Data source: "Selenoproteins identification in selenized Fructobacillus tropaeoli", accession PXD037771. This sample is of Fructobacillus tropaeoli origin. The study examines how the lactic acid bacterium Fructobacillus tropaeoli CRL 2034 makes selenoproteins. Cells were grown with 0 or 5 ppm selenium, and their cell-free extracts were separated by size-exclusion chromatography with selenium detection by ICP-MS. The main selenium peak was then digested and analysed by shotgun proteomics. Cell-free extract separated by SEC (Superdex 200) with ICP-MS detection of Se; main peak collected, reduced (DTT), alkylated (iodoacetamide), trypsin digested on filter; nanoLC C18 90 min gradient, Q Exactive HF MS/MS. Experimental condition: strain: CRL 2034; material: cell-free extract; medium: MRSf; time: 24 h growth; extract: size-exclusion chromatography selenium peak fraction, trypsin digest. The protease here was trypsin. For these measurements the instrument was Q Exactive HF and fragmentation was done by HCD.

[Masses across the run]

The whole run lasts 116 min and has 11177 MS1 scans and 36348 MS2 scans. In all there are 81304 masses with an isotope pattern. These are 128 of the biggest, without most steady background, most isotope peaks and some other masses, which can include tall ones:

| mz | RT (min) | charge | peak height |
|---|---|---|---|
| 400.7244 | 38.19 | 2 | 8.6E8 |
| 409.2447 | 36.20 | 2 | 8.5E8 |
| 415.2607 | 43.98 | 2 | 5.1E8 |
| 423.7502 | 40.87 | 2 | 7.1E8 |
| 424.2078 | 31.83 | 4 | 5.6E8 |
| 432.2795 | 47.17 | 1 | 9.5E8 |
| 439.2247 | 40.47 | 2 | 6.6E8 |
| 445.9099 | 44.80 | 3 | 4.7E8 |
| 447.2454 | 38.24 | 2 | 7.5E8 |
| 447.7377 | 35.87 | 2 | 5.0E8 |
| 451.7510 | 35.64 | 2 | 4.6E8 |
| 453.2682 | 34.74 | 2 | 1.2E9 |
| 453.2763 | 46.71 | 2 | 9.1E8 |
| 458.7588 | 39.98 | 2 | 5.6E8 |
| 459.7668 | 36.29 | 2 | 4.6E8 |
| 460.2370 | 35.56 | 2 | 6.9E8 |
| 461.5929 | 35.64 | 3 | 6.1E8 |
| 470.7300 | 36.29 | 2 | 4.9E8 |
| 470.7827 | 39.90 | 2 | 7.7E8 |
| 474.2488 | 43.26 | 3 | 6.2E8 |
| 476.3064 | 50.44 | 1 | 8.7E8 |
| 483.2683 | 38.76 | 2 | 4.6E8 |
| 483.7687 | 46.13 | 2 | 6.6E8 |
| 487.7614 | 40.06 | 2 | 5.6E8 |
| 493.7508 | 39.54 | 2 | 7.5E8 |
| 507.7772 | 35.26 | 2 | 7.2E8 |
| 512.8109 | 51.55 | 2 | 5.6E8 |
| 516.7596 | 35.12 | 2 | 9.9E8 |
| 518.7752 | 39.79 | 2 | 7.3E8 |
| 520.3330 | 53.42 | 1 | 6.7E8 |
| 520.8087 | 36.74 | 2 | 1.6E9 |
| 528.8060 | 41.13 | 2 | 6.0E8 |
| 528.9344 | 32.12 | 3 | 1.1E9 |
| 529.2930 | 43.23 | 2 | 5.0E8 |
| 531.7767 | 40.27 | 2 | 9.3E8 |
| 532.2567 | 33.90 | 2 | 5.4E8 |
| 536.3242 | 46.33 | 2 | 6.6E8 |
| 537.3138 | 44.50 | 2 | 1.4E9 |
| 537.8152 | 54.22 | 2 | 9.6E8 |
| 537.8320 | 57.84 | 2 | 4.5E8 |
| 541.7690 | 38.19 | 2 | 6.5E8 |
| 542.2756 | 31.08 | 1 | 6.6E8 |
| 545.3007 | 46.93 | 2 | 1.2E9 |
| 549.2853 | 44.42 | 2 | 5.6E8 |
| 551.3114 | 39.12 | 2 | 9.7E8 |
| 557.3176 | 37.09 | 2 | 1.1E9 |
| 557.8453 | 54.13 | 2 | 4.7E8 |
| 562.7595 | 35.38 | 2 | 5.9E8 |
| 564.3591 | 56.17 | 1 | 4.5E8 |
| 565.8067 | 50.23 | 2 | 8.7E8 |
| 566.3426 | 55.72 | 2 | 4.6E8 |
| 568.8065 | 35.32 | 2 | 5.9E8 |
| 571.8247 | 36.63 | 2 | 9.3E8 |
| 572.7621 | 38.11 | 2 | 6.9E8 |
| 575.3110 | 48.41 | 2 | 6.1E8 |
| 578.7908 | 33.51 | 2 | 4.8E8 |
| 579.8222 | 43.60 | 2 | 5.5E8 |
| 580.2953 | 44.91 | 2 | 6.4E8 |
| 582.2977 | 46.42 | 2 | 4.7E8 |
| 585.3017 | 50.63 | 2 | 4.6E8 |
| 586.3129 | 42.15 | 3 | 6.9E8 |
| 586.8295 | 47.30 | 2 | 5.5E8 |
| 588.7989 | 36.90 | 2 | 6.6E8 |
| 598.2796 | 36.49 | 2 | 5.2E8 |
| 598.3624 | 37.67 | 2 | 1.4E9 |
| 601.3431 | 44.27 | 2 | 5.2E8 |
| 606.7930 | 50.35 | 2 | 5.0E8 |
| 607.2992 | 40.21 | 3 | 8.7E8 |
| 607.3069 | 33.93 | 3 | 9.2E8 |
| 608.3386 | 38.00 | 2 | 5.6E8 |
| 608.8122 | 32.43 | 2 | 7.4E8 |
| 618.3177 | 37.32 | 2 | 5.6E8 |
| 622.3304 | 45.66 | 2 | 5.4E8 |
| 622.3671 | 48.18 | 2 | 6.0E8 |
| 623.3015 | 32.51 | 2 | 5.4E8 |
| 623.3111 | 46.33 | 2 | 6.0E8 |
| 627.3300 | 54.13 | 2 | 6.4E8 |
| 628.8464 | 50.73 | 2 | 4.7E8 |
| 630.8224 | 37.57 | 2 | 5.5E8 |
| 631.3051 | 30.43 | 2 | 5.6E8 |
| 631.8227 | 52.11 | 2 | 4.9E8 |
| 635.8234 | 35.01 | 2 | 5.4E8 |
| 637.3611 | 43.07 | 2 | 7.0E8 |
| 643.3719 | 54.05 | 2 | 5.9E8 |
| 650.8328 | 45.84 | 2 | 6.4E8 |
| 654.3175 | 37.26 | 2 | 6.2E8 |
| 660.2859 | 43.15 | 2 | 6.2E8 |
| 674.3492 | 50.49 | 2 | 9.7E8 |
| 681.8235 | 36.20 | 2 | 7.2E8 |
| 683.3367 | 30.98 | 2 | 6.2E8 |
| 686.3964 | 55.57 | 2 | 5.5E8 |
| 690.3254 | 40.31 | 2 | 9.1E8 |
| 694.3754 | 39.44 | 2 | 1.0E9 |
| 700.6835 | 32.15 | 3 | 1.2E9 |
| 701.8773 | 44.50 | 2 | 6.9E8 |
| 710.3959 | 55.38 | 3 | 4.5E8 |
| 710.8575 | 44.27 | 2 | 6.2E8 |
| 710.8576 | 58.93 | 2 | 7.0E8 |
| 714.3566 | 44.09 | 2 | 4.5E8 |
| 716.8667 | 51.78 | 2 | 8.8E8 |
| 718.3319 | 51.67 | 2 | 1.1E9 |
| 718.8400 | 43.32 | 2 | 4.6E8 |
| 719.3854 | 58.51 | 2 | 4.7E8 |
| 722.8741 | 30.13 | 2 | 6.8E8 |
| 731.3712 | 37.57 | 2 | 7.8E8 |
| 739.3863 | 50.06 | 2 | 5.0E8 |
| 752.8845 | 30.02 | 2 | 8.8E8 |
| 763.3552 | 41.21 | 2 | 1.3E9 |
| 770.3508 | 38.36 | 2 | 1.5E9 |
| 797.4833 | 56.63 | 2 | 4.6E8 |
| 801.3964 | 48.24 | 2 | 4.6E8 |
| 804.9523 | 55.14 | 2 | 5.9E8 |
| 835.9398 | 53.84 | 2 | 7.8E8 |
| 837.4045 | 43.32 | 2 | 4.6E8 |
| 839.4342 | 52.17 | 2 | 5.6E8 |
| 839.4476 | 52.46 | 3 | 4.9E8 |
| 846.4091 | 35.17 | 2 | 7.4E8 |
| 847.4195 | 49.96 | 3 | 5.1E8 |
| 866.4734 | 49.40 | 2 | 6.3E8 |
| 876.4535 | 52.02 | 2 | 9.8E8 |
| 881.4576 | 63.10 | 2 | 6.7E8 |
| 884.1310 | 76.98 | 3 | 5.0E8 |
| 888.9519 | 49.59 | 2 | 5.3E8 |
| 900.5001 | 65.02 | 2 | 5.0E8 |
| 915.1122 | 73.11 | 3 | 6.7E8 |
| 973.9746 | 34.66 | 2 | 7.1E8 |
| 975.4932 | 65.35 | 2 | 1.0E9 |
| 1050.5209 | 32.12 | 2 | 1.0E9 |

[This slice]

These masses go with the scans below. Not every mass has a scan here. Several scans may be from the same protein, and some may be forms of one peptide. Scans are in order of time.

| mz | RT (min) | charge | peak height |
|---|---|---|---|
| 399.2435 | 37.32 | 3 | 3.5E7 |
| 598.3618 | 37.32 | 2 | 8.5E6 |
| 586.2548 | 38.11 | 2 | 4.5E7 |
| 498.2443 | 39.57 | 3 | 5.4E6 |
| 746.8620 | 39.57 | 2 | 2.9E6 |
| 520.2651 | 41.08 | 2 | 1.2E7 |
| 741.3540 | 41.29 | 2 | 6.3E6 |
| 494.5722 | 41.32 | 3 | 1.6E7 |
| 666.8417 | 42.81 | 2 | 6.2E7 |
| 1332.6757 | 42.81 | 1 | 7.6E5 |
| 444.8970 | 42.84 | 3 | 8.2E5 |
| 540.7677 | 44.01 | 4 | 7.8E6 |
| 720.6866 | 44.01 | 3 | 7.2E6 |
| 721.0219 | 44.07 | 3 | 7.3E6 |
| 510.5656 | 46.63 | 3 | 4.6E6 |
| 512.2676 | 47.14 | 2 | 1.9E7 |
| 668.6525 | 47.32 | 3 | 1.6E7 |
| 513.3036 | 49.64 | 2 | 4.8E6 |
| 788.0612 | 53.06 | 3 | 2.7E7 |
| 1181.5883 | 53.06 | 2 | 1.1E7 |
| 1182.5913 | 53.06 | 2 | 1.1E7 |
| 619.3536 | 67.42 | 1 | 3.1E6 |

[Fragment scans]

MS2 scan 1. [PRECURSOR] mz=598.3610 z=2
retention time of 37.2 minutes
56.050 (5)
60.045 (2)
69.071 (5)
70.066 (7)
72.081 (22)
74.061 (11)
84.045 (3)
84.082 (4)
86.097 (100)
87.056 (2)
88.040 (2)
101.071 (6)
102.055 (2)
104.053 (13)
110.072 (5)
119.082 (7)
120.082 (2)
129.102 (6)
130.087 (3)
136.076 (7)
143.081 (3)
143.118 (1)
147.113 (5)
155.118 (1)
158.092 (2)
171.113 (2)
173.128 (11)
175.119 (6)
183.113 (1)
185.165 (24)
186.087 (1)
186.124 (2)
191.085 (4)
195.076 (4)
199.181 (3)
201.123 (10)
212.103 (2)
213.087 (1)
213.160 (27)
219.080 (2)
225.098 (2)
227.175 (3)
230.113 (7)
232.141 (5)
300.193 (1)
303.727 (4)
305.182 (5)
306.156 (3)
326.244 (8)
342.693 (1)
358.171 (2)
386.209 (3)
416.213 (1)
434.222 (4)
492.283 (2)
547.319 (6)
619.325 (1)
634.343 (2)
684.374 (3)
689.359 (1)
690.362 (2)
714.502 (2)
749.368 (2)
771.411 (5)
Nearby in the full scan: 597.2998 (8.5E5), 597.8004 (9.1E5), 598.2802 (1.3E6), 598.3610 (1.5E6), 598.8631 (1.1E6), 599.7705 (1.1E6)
Marked peaks: {"Imm-L/I": 86.097, "b2": 213.160, "a2": 185.165, "Imm-V": 72.081, "Imm-T": 74.061, "b3": 326.244, "y5": 547.319, "y1": 175.119, "Imm-H": 110.072, "y7": 771.411, "y7 2+": 386.209, "internal LL-CO": 199.181, "y6": 684.374, "internal LL": 227.175, "internal SH": 225.098, "y9 2+": 492.283, "y1-NH3": 158.092, "Imm-S": 60.045, "internal LVS": 300.193, "y6 2+": 342.693}
Top hit: VLLVSHGTTIR
Conf.: 0.99
From: Broad specificity phosphatase PhoE (PhoE) (FTRO_0060940, A0A3F3H0P5)

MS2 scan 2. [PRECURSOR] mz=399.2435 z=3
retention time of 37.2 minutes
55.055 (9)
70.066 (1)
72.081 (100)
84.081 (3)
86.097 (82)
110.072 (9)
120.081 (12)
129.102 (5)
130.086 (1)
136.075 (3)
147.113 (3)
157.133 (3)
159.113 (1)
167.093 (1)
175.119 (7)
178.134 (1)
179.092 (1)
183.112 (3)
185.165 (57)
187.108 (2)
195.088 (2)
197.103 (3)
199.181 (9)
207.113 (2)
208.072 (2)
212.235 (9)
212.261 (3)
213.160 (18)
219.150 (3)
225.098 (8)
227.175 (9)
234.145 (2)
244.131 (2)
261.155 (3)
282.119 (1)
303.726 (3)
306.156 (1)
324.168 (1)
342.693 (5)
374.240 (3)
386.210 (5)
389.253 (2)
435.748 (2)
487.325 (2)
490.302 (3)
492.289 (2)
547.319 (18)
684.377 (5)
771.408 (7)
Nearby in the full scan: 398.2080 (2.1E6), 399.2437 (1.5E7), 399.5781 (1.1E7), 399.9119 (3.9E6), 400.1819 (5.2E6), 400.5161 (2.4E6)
Same neutral mass as scan 1, at another charge and at about the same time. The peaks in common include scan 1's b2, y1, y5, y6, y6 2+, y7, y7 2+ and y9 2+.
Marked peaks: {"Imm-V": 72.081, "Imm-L/I": 86.097, "a2": 185.165, "y5": 547.319, "b2": 213.160, "internal LL-CO": 199.181, "Imm-H": 110.072, "internal LL": 227.175, "internal SH": 225.098, "y7": 771.408, "y1": 175.119, "y6 2+": 342.693, "y7 2+": 386.210, "y6": 684.377, "internal SH-CO": 197.103, "y4": 490.302, "internal VS": 187.108, "internal HG": 195.088, "y8 2+": 435.748, "y9 2+": 492.289, "y3": 389.253, "internal VSH": 324.168, "internal VS-CO": 159.113, "internal HG-CO": 167.093, "internal VSH-H2O": 306.156, "internal SHG": 282.119}
Top hit: VLLVSHGTTIR
Conf.: 0.99
From: Broad specificity phosphatase PhoE (PhoE) (FTRO_0060940, A0A3F3H0P5)

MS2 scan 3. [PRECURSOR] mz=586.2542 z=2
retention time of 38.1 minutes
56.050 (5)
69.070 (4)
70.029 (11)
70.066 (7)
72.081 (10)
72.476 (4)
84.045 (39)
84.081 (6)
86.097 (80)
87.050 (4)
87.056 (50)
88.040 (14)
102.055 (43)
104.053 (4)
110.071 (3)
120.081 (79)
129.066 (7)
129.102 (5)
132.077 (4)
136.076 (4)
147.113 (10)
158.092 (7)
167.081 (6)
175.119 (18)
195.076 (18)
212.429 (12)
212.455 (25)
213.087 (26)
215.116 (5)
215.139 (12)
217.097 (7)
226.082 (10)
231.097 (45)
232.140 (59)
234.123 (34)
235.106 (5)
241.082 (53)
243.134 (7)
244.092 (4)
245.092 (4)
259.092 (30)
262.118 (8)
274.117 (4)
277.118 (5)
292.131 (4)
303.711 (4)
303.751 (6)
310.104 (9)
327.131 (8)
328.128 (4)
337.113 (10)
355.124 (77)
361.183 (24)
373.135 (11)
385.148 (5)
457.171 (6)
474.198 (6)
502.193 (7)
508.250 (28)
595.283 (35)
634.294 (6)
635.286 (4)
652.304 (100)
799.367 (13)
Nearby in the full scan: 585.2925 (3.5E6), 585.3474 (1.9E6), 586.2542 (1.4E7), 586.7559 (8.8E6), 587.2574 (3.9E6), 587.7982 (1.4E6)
Marked peaks: {"y6": 652.304, "Imm-F": 120.081, "b3-H2O": 355.124, "y2": 232.140, "b2-H2O": 241.082, "Imm-N": 87.056, "a2": 231.097, "a1": 102.055, "Imm-E-H2O": 84.045, "y5": 595.283, "internal NF-CO": 234.123, "b2": 259.092, "y4": 508.250, "y3": 361.183, "y1": 175.119, "y7": 799.367, "b3": 373.135, "internal EN-H2O": 226.082, "internal NF": 262.118, "y1-NH3": 158.092, "internal SF-H2O": 217.097, "b4-H2O": 502.193, "y6-H2O": 634.294, "internal SF": 235.106, "internal FE": 277.118, "y2-NH3": 215.116, "internal FGS-H2O": 274.117, "internal EN": 244.092, "internal FGS": 292.131}
Top hit: EENFGSFEGR
Conf.: 0.99
From: Broad specificity phosphatase PhoE (PhoE) (FTRO_0060940, A0A3F3H0P5)

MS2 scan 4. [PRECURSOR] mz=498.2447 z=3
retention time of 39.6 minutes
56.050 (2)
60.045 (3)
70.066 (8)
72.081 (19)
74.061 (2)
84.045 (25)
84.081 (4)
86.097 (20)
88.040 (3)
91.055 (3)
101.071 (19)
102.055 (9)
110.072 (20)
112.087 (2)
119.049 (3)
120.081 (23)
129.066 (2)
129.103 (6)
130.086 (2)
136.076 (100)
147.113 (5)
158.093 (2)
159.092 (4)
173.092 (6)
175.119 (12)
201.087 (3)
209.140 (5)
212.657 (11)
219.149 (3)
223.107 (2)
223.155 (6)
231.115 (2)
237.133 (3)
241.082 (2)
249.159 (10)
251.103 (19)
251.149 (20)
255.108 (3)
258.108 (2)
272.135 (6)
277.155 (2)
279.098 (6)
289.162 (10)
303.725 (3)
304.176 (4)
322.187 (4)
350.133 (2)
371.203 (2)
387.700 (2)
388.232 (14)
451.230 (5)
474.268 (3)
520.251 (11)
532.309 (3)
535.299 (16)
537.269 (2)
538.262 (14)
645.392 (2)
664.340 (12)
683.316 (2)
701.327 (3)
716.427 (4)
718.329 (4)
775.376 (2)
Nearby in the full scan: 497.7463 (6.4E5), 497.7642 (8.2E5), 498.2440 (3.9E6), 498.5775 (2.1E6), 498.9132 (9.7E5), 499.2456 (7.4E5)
Marked peaks: {"Imm-Y": 136.076, "Imm-E-H2O": 84.045, "Imm-F": 120.081, "Imm-L/I": 86.097, "b2": 251.149, "Imm-H": 110.072, "internal SY": 251.103, "Imm-Q": 101.071, "Imm-V": 72.081, "y4": 535.299, "b5": 538.262, "y3": 388.232, "y1": 175.119, "y5": 664.340, "b5-H2O": 520.251, "y2": 289.162, "Imm-E": 102.055, "a2": 223.155, "internal AE-CO": 173.092, "y2-NH3": 272.135, "b4": 451.230, "b3-H2O": 304.176, "b3": 322.187, "internal AE": 201.087, "b6": 701.327, "Imm-S": 60.045, "y1-NH3": 158.093, "b6-H2O": 683.316, "internal QE": 258.108, "y6-NH3": 775.376, "internal SY-CO": 223.107, "y3-NH3": 371.203, "y6-H2O 2+": 387.700, "Imm-R-NH3": 112.087}
Top hit: HLAESYQEFVNR
Conf.: 0.99
From: Broad specificity phosphatase PhoE (PhoE) (FTRO_0060940, A0A3F3H0P5)

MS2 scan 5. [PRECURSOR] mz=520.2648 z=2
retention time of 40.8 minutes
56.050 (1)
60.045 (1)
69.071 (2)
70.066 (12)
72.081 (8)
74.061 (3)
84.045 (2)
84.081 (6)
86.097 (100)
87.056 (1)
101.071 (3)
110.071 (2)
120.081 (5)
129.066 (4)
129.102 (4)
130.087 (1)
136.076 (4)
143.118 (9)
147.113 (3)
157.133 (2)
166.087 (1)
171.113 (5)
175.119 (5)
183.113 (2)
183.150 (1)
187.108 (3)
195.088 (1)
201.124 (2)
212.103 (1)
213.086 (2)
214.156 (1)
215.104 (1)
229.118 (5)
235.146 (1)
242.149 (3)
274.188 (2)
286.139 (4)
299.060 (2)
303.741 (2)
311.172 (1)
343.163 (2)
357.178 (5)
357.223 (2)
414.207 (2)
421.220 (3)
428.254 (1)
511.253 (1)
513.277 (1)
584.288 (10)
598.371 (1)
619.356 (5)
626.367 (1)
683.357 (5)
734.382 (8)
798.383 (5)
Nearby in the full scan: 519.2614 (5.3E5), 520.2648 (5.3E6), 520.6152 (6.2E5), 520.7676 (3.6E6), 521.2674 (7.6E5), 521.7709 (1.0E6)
Marked peaks: {"Imm-L/I": 86.097, "y4": 584.288, "internal GI-CO": 143.118, "Imm-V": 72.081, "y6-CH4SO": 734.382, "internal ID": 229.118, "y1": 175.119, "y5-CH4SO": 619.356, "b4": 357.178, "y6": 798.383, "y5": 683.357, "internal GI": 171.113, "internal GID": 286.139, "b2": 129.066, "Imm-Y": 136.076, "b3": 242.149, "y3": 421.220, "internal DV-CO": 187.108, "a2": 101.071, "internal ID-CO": 201.124, "y2": 274.188, "y3-CH4SO": 357.223, "a3": 214.156, "internal DV": 215.104}
Top hit: AGIDVYM(ox)VR
Conf.: 0.99
From: Broad specificity phosphatase PhoE (PhoE) (FTRO_0060940, A0A3F3H0P5)
Probable second peptide in the scan: RQEVLPDPIYNSK, 3+, precursor 520.28. Ions: y1 147.113, b3 414.207, y4 511.253, b4 513.277, b5 626.367

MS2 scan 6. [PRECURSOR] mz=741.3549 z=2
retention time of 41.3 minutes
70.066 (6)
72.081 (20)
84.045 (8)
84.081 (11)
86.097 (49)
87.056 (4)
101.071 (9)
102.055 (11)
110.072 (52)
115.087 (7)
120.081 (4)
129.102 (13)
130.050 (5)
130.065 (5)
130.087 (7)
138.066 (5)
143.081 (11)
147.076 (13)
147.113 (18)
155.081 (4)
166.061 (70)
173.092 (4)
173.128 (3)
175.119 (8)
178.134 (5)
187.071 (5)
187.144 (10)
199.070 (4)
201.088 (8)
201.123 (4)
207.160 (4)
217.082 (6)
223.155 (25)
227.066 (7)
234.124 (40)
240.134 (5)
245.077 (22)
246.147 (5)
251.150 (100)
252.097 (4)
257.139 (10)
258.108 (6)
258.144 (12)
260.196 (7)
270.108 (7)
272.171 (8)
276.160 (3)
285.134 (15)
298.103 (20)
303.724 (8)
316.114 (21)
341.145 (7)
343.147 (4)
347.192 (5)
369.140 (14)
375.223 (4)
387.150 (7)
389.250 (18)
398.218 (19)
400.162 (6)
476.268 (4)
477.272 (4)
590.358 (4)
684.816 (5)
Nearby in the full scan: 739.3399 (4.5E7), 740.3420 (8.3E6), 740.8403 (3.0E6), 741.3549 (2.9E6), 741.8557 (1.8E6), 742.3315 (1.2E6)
Marked peaks: {"b2": 251.150, "Imm-H": 110.072, "Imm-L/I": 86.097, "a2": 223.155, "b3": 398.218, "y3": 389.250, "y1": 175.119, "internal HFD": 400.162, "y12 2+": 684.816, "Imm-F": 120.081}
Top hit: IHFDGAYSSDLTR
Conf.: 0.90
From: Broad specificity phosphatase PhoE (PhoE) (FTRO_0060940, A0A3F3H0P5)

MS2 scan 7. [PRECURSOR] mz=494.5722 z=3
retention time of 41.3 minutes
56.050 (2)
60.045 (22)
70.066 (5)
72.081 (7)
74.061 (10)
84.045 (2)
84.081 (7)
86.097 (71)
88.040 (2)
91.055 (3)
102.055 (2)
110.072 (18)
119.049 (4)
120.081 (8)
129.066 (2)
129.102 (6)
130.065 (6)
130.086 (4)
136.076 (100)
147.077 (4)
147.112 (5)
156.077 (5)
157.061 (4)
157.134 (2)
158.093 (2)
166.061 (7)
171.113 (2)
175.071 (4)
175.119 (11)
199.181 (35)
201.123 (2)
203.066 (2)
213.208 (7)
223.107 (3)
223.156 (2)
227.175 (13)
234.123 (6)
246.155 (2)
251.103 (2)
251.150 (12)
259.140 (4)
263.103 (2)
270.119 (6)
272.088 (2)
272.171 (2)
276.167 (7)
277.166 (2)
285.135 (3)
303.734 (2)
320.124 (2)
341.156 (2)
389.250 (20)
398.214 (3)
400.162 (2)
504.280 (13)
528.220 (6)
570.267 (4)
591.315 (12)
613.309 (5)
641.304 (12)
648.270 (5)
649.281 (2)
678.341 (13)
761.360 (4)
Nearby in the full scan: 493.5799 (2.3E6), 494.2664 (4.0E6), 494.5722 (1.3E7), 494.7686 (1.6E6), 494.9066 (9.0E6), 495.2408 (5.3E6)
Same neutral mass as scan 6, in a different charge state and at about the same time. Recurring here: scan 6's b2, b3, y1 and y3.
Marked peaks: {"Imm-Y": 136.076, "Imm-L/I": 86.097, "Imm-S": 60.045, "y3": 389.250, "Imm-H": 110.072, "y6": 678.341, "y4": 504.280, "b6": 641.304, "y5": 591.315, "b2": 251.150, "y1": 175.119, "Imm-T": 74.061, "Imm-F": 120.081, "y2": 276.167, "a6": 613.309, "internal SS-CO": 147.077, "b5": 570.267, "y2-NH3": 259.140, "internal SS": 175.071, "internal SS-H2O": 157.061, "internal HF": 285.135, "b3": 398.214, "internal YS-CO": 223.107, "y1-NH3": 158.093, "internal YS": 251.103, "internal SD": 203.066, "a2": 223.156, "internal GA": 129.066, "Imm-D": 88.040, "internal FDG": 320.124, "internal HFD": 400.162, "internal FD": 263.103}
Top hit: IHFDGAYSSDLTR
Conf.: 0.99
From: Broad specificity phosphatase PhoE (PhoE) (FTRO_0060940, A0A3F3H0P5)

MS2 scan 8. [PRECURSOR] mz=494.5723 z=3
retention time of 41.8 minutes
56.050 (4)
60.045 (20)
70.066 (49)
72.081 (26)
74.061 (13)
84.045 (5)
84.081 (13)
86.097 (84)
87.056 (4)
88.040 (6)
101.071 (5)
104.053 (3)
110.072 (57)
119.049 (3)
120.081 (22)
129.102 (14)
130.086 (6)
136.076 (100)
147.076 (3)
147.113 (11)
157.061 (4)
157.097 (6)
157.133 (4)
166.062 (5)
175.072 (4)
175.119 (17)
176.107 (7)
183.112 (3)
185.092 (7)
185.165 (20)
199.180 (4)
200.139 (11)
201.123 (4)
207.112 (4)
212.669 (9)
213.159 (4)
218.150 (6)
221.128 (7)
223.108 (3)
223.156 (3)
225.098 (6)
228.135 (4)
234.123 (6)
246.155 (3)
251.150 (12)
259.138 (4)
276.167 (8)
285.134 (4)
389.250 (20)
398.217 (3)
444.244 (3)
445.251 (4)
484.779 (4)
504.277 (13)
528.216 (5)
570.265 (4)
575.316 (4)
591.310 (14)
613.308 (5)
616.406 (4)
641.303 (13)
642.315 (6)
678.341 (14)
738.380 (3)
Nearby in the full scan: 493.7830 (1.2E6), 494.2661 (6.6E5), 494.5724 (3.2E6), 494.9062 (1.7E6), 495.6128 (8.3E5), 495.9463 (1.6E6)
The same neutral mass as scan 6, in a different charge state and at about the same time. The peaks in common include scan 6's b2, b3, y1 and y3.
Marked peaks: {"Imm-Y": 136.076, "Imm-L/I": 86.097, "Imm-H": 110.072, "Imm-F": 120.081, "Imm-S": 60.045, "y3": 389.250, "y1": 175.119, "y5": 591.310, "y6": 678.341, "b6": 641.303, "Imm-T": 74.061, "y4": 504.277, "b2": 251.150, "y2": 276.167, "Imm-D": 88.040, "a6": 613.308, "internal SS": 175.072, "internal HF": 285.134, "y2-NH3": 259.138, "b5": 570.265, "internal SS-H2O": 157.061, "internal SS-CO": 147.076, "b3": 398.217, "a2": 223.156}
Top hit: IHFDGAYSSDLTR
Conf.: 0.99
From: Broad specificity phosphatase PhoE (PhoE) (FTRO_0060940, A0A3F3H0P5)

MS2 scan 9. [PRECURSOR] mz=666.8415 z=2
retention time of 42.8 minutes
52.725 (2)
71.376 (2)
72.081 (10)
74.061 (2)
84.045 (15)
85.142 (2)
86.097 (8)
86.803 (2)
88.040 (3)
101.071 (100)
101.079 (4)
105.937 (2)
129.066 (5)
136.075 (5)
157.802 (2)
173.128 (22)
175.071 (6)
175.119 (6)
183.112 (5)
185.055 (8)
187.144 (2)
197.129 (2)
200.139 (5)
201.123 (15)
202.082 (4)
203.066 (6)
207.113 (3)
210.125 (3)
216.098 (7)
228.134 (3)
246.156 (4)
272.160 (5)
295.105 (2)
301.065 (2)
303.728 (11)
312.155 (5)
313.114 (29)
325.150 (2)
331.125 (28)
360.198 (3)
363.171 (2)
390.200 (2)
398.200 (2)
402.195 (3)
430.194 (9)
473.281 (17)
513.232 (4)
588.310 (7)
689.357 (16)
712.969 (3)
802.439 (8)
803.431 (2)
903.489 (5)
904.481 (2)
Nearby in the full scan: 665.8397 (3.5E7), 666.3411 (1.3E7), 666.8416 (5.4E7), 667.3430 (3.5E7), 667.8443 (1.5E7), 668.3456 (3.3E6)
Marked peaks: {"Imm-Q": 101.071, "b3-H2O": 313.114, "b3": 331.125, "internal VT-CO": 173.128, "y4": 473.281, "y6": 689.357, "internal VT": 201.123, "Imm-Q-NH3": 84.045, "Imm-V": 72.081, "b4": 430.194, "b2-H2O": 185.055, "Imm-L/I": 86.097, "y7": 802.439, "y5": 588.310, "internal SQ": 216.098, "a2": 175.071, "b2": 203.066, "y1": 175.119, "y8": 903.489, "internal QV-CO": 200.139, "internal VT-H2O": 183.112, "y2": 246.156, "b5-H2O": 513.232, "internal QV": 228.134, "y3": 360.198, "a4": 402.195, "a1": 88.040, "Imm-T": 74.061}
Top hit: DSQVTLTDLNAR
Conf.: 0.99
From: Broad specificity phosphatase PhoE (PhoE) (FTRO_0060940, A0A3F3H0P5)

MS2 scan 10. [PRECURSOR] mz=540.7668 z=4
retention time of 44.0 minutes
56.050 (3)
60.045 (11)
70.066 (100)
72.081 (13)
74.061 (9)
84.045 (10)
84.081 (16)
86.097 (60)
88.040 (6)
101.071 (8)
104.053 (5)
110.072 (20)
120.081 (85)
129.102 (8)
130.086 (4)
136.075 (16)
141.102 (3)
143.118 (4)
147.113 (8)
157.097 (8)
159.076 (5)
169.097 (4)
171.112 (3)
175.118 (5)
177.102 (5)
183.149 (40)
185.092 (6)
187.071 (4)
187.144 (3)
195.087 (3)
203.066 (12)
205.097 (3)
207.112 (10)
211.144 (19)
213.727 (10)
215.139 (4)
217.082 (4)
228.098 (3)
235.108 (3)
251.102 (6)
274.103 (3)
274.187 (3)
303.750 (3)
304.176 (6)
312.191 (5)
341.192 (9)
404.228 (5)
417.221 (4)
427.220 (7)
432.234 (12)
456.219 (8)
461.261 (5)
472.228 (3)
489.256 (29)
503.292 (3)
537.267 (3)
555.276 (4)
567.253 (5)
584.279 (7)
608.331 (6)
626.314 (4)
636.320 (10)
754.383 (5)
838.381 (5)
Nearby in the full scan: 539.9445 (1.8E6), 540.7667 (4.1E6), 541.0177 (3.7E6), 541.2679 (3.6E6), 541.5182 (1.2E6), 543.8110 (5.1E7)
Marked peaks: {"Imm-P": 70.066, "Imm-F": 120.081, "Imm-L/I": 86.097, "internal PL-CO": 183.149, "b4": 489.256, "Imm-H": 110.072, "internal PL": 211.144, "Imm-K-NH3": 84.081, "b3": 432.234, "internal SD": 203.066, "Imm-S": 60.045, "Imm-Q-NH3": 84.045, "b5": 636.320, "internal FS-CO": 207.112, "y1 2+": 74.061, "y3": 341.192, "Imm-Q": 101.071, "y4": 456.219, "y1": 147.113, "y1-H2O": 129.102, "y5": 584.279, "internal PLTD": 427.220, "a5": 608.331, "b2": 304.176, "Imm-D": 88.040, "internal PLT": 312.191, "internal GF-CO": 177.102, "internal DA-CO": 159.076, "b7": 838.381, "a4": 461.261, "y7": 754.383, "y5-NH3": 567.253, "internal LT": 215.139, "internal AP": 169.097, "internal DA": 187.071, "internal TD": 217.082, "y1-NH3": 130.086, "internal PLTDAG": 555.276, "internal GI-CO": 143.118, "y12 2+": 626.314, "internal AP-CO": 141.102, "internal LT-CO": 187.144, "internal GI": 171.112, "internal GH": 195.087, "internal SDA": 274.103, "internal FS": 235.108, "b4-NH3": 472.228, "internal GF": 205.097}
Top hit: RFQGFSDAPLTDAGIQDGHK
Conf.: 0.99
From: Broad specificity phosphatase PhoE (PhoE) (FTRO_0060940, A0A3F3H0P5)

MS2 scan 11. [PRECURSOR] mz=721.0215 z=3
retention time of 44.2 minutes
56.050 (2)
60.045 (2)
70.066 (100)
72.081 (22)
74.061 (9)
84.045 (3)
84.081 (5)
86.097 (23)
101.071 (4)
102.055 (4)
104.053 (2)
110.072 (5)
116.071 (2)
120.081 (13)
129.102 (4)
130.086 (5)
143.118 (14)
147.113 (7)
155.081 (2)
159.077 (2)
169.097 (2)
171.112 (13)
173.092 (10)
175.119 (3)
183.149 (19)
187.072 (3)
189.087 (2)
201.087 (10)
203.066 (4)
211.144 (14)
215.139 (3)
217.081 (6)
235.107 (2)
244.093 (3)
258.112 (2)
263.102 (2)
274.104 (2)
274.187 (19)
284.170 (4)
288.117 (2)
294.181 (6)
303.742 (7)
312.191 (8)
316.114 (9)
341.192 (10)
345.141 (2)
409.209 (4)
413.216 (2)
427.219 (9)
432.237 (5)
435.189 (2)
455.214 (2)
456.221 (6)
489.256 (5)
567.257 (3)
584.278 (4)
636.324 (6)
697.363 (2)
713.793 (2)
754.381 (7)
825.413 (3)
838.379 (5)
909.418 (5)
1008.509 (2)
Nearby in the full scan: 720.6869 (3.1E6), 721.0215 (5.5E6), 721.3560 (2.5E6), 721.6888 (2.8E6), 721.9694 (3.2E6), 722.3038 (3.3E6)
Marked peaks: {"Imm-P": 70.066, "Imm-L/I": 86.097, "internal PL-CO": 183.149, "internal GI-CO": 143.118, "internal PL": 211.144, "Imm-F": 120.081, "internal GI": 171.112, "y3": 341.192, "y1 2+": 74.061, "internal PLTD": 427.219, "internal PLT": 312.191, "y7": 754.381, "y1": 147.113, "internal TD": 217.081, "b5": 636.324, "internal PLT-H2O": 294.181, "y4": 456.221, "b7": 838.379, "Imm-K-NH3": 84.081, "b8": 909.418, "Imm-H": 110.072, "b4": 489.256, "b3": 432.237, "y1-NH3": 130.086, "y5": 584.278, "y1-H2O": 129.102, "Imm-Q": 101.071, "internal SD": 203.066, "y2": 284.170, "internal QD": 244.093, "y5-NH3": 567.257, "internal LT": 215.139, "Imm-Q-NH3": 84.045, "y8": 825.413, "internal DA": 187.072, "y6": 697.363, "b8 2+": 455.214, "internal DA-CO": 159.077, "internal AP": 169.097, "y8 2+": 413.216, "internal FS": 235.107, "internal TDA": 288.117, "internal TDAG": 345.141, "internal SDA": 274.104, "Imm-S": 60.045, "internal TD-CO": 189.087}
Top hit: RFQGFSDAPLTDAGIQDGHK selected as M+1
Conf.: 0.99
From: Broad specificity phosphatase PhoE (PhoE) (FTRO_0060940, A0A3F3H0P5)

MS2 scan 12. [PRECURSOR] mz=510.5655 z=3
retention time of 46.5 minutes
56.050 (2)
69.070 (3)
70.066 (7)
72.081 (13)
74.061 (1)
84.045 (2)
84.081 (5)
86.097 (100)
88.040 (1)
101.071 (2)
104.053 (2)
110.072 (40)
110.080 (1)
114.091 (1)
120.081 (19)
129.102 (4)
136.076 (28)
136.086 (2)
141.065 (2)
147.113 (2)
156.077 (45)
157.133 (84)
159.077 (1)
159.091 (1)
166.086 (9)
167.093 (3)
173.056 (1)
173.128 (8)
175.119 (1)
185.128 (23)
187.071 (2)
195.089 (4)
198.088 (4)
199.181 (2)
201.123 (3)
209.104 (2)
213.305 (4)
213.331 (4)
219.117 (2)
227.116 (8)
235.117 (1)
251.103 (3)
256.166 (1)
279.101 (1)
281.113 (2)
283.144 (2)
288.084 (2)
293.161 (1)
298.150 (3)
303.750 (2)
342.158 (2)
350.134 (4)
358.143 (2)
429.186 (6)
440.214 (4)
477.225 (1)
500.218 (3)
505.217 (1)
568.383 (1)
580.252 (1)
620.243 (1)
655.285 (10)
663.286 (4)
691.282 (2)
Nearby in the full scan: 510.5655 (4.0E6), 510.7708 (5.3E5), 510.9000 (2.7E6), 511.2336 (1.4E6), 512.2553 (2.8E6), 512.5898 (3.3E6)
Marked peaks: {"Imm-L/I": 86.097, "a2": 157.133, "y1": 156.077, "Imm-H": 110.072, "Imm-Y": 136.076, "b2": 185.128, "Imm-F": 120.081, "y6": 655.285, "y2": 227.116, "Imm-P": 70.066, "y4": 429.186, "internal ADY": 350.134, "internal GH": 195.089, "internal GH-CO": 167.093, "y3": 298.150, "internal PEMAA": 500.218, "Imm-E-H2O": 84.045, "Imm-M": 104.053, "internal PEM": 358.143, "internal AD": 187.071, "y2-H2O": 209.104, "internal FGH": 342.158, "internal AD-CO": 159.077, "internal HP": 235.117, "b3": 256.166, "internal YFGH": 505.217, "y10 2+": 580.252, "Imm-D": 88.040}
Top hit: AIADYFGHPEMAAH
Conf.: 0.99
From: Broad specificity phosphatase PhoE (PhoE) (FTRO_0060940, A0A3F3H0P5)

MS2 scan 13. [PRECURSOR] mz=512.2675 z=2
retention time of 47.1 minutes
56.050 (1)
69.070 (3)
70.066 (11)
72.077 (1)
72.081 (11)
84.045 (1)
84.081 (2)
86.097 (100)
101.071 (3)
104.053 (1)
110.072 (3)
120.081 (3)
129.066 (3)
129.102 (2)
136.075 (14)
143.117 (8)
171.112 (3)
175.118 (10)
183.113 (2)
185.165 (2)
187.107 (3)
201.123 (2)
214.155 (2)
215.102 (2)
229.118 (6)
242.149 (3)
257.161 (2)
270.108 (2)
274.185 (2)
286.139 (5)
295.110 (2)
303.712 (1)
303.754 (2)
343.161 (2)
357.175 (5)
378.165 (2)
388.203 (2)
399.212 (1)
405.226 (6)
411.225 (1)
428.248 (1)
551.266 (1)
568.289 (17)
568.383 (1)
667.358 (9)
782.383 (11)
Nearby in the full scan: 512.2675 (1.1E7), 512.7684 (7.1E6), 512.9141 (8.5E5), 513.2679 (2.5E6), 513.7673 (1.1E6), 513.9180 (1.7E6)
Compared with scan 5, this peptide measures about 15.99 Da lighter. Recurring here: that scan's b2, b3, b4, y1 and y2. Moved by the same mass: scan 5's y3 to 405.226, y4 to 568.289, y5 to 667.358, y6 to 782.383.
Marked peaks: {"Imm-L/I": 86.097, "y4": 568.289, "Imm-Y": 136.075, "y6": 782.383, "Imm-V": 72.081, "y1": 175.118, "y5": 667.358, "internal GI-CO": 143.117, "y3": 405.226, "internal ID": 229.118, "internal GID": 286.139, "b4": 357.175, "b2": 129.066, "b3": 242.149, "internal GI": 171.112, "internal DV-CO": 187.107, "a2": 101.071, "y2": 274.185, "y2-NH3": 257.161, "internal ID-CO": 201.123, "internal YM": 295.110, "internal DV": 215.102, "a3": 214.155, "internal DVY": 378.165, "y3-NH3": 388.203, "y4-NH3": 551.266, "Imm-M": 104.053}
Top hit: AGIDVYMVR
Conf.: 0.99
From: Broad specificity phosphatase PhoE (PhoE) (FTRO_0060940, A0A3F3H0P5)

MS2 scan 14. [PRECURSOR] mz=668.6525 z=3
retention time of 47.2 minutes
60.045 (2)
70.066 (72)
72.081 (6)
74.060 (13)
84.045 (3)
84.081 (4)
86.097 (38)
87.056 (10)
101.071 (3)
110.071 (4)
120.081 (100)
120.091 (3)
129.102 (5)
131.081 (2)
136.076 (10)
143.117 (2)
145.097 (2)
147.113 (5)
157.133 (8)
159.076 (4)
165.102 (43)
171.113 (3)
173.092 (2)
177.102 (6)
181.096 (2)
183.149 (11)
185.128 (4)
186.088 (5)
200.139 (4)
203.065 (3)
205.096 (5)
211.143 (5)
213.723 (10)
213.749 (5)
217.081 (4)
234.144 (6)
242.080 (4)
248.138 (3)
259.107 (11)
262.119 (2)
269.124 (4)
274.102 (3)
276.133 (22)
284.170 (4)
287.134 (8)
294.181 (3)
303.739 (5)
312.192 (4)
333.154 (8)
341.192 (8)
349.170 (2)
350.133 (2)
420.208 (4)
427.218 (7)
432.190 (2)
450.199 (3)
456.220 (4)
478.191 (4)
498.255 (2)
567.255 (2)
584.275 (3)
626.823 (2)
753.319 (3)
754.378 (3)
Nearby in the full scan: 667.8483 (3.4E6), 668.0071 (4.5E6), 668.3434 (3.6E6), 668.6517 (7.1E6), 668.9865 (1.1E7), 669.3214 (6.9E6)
Relative to scan 10, the neutral mass is about 156.10 Da lighter. The peaks in common include that scan's y1, y1 2+, y3, y4, y5 and y7. Moved by the same mass: scan 10's b3 to 276.133 (b2 here), b4 to 333.154 (b3 here).
Marked peaks: {"Imm-F": 120.081, "Imm-P": 70.066, "Imm-L/I": 86.097, "b2": 276.133, "y1 2+": 74.060, "internal PL-CO": 183.149, "b2-NH3": 259.107, "b3": 333.154, "y3": 341.192, "internal PLTD": 427.218, "internal GF-CO": 177.102, "y1": 147.113, "internal PL": 211.143, "internal GF": 205.096, "y1-H2O": 129.102, "internal QG": 186.088, "internal PLT": 312.192, "Imm-H": 110.071, "y4": 456.220, "internal TD": 217.081, "y2": 284.170, "Imm-K-NH3": 84.081, "Imm-Q": 101.071, "y5": 584.275, "internal GI": 171.113, "Imm-Q-NH3": 84.045, "internal PLT-H2O": 294.181, "a2": 248.138, "b7": 753.319, "y7": 754.378, "internal SD": 203.065, "internal SDA": 274.102, "internal PLTDA": 498.255, "Imm-S": 60.045, "internal FSD": 350.133, "b5": 567.255, "internal GI-CO": 143.117}
Top hit: FQGFSDAPLTDAGIQDGHK
Conf.: 0.99
From: Broad specificity phosphatase PhoE (PhoE) (FTRO_0060940, A0A3F3H0P5)

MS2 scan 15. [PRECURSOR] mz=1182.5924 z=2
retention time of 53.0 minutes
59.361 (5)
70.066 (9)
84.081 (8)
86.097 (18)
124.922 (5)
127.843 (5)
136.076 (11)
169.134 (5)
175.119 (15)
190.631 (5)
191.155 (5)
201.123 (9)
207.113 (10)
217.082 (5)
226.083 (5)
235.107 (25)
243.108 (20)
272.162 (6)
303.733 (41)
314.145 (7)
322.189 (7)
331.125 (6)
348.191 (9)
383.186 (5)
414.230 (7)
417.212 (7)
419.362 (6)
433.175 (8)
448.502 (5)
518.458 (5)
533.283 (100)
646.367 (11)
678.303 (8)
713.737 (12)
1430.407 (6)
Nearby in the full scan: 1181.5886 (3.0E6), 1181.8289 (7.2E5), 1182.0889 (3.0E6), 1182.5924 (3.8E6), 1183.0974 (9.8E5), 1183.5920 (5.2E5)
Marked peaks: {"y4": 533.283, "b2": 235.107, "internal NQ": 243.108, "Imm-L/I": 86.097, "y1": 175.119, "y5": 646.367, "Imm-Y": 136.076, "a2": 207.113, "Imm-P": 70.066, "b3": 348.191, "internal LS": 201.123, "b6": 678.303, "b4-H2O": 417.212, "internal NQA": 314.145, "y2": 322.189, "internal SEN": 331.125, "internal ALS": 272.162, "internal SE": 217.082}
Top hit: YALSENQAQSPVEPTTLPNFR selected as M+2
Conf.: 0.90
From: Broad specificity phosphatase PhoE (PhoE) (FTRO_0060940, A0A3F3H0P5)

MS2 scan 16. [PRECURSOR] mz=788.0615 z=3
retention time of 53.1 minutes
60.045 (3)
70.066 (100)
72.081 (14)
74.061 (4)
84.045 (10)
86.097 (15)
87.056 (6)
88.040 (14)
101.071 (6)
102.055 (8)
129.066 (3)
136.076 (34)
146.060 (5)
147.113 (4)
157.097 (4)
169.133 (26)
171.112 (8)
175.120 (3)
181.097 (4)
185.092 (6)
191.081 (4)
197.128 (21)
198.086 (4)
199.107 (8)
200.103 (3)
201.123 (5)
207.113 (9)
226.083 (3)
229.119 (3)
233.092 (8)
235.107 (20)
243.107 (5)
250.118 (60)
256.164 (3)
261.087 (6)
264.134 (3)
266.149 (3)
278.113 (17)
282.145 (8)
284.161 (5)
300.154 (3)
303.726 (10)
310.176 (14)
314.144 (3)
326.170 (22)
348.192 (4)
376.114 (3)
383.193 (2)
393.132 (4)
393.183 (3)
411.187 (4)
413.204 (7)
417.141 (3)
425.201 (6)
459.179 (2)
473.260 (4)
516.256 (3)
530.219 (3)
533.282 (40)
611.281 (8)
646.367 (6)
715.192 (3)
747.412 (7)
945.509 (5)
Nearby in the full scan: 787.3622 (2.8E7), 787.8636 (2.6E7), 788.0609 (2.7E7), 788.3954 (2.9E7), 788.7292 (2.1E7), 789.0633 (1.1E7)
Marked peaks: {"Imm-P": 70.066, "y4": 533.282, "Imm-Y": 136.076, "internal PV-CO": 169.133, "internal PVE": 326.170, "internal PV": 197.128, "b2": 235.107, "Imm-L/I": 86.097, "Imm-V": 72.081, "Imm-E-H2O": 84.045, "a2": 207.113, "Imm-E": 102.055, "internal PT": 199.107, "internal PT-CO": 171.112, "internal PTT-H2O": 282.145, "y6": 747.412, "internal SPVE": 413.204, "y5": 646.367, "internal SP": 185.092, "Imm-Q": 101.071, "Imm-N": 87.056, "y8": 945.509, "internal SPV": 284.161, "internal LS": 201.123, "internal NQ": 243.107, "internal PT-H2O": 181.097, "b3": 348.192, "internal SP-CO": 157.097, "y8 2+": 473.260, "Imm-T": 74.061, "Imm-S": 60.045, "internal PTT": 300.154, "y4-NH3": 516.256, "internal SPV-H2O": 266.149, "internal QA": 200.103, "internal VE": 229.119, "y1": 175.120, "internal NQA": 314.144}
Top hit: YALSENQAQSPVEPTTLPNFR
Conf.: 0.90
From: Broad specificity phosphatase PhoE (PhoE) (FTRO_0060940, A0A3F3H0P5)

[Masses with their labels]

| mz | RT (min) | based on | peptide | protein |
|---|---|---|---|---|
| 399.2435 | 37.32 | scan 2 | VLLVSHGTTIR | Broad specificity phosphatase PhoE (PhoE) (A0A3F3H0P5) |
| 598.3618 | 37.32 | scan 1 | VLLVSHGTTIR | Broad specificity phosphatase PhoE (PhoE) (A0A3F3H0P5) |
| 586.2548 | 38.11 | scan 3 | EENFGSFEGR | Broad specificity phosphatase PhoE (PhoE) (A0A3F3H0P5) |
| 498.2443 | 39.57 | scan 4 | HLAESYQEFVNR | Broad specificity phosphatase PhoE (PhoE) (A0A3F3H0P5) |
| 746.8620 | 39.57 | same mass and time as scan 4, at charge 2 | HLAESYQEFVNR | Broad specificity phosphatase PhoE (PhoE) (A0A3F3H0P5) |
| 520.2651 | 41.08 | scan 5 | AGIDVYM(ox)VR | Broad specificity phosphatase PhoE (PhoE) (A0A3F3H0P5) |
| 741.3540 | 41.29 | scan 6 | IHFDGAYSSDLTR | Broad specificity phosphatase PhoE (PhoE) (A0A3F3H0P5) |
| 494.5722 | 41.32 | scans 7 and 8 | IHFDGAYSSDLTR | Broad specificity phosphatase PhoE (PhoE) (A0A3F3H0P5) |
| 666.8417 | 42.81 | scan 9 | DSQVTLTDLNAR | Broad specificity phosphatase PhoE (PhoE) (A0A3F3H0P5) |
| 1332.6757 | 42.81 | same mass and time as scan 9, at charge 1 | DSQVTLTDLNAR | Broad specificity phosphatase PhoE (PhoE) (A0A3F3H0P5) |
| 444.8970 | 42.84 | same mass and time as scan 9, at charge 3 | DSQVTLTDLNAR | Broad specificity phosphatase PhoE (PhoE) (A0A3F3H0P5) |
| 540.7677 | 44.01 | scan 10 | RFQGFSDAPLTDAGIQDGHK | Broad specificity phosphatase PhoE (PhoE) (A0A3F3H0P5) |
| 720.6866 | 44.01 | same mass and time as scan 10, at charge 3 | RFQGFSDAPLTDAGIQDGHK | Broad specificity phosphatase PhoE (PhoE) (A0A3F3H0P5) |
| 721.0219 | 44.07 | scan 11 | RFQGFSDAPLTDAGIQDGHK selected as M+1 | Broad specificity phosphatase PhoE (PhoE) (A0A3F3H0P5) |
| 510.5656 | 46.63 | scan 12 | AIADYFGHPEMAAH | Broad specificity phosphatase PhoE (PhoE) (A0A3F3H0P5) |
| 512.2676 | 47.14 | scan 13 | AGIDVYMVR | Broad specificity phosphatase PhoE (PhoE) (A0A3F3H0P5) |
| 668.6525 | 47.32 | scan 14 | FQGFSDAPLTDAGIQDGHK | Broad specificity phosphatase PhoE (PhoE) (A0A3F3H0P5) |
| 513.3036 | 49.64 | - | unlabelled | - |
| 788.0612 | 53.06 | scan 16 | YALSENQAQSPVEPTTLPNFR | Broad specificity phosphatase PhoE (PhoE) (A0A3F3H0P5) |
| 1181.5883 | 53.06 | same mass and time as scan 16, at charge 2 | YALSENQAQSPVEPTTLPNFR | Broad specificity phosphatase PhoE (PhoE) (A0A3F3H0P5) |
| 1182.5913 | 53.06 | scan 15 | YALSENQAQSPVEPTTLPNFR selected as M+2 | Broad specificity phosphatase PhoE (PhoE) (A0A3F3H0P5) |
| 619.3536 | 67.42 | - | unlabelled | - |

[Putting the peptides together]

- Scans 1, 2, 3, 4, 5, 6, 7, 8, 9, 10, 11, 12, 13, 14, 15 and 16: 10 peptides of Broad specificity phosphatase PhoE (PhoE) (FTRO_0060940, A0A3F3H0P5). These scans cover residues 2-10, 21-40, 48-60, 67-109, 140-151 and 169-193 of its 223 residues.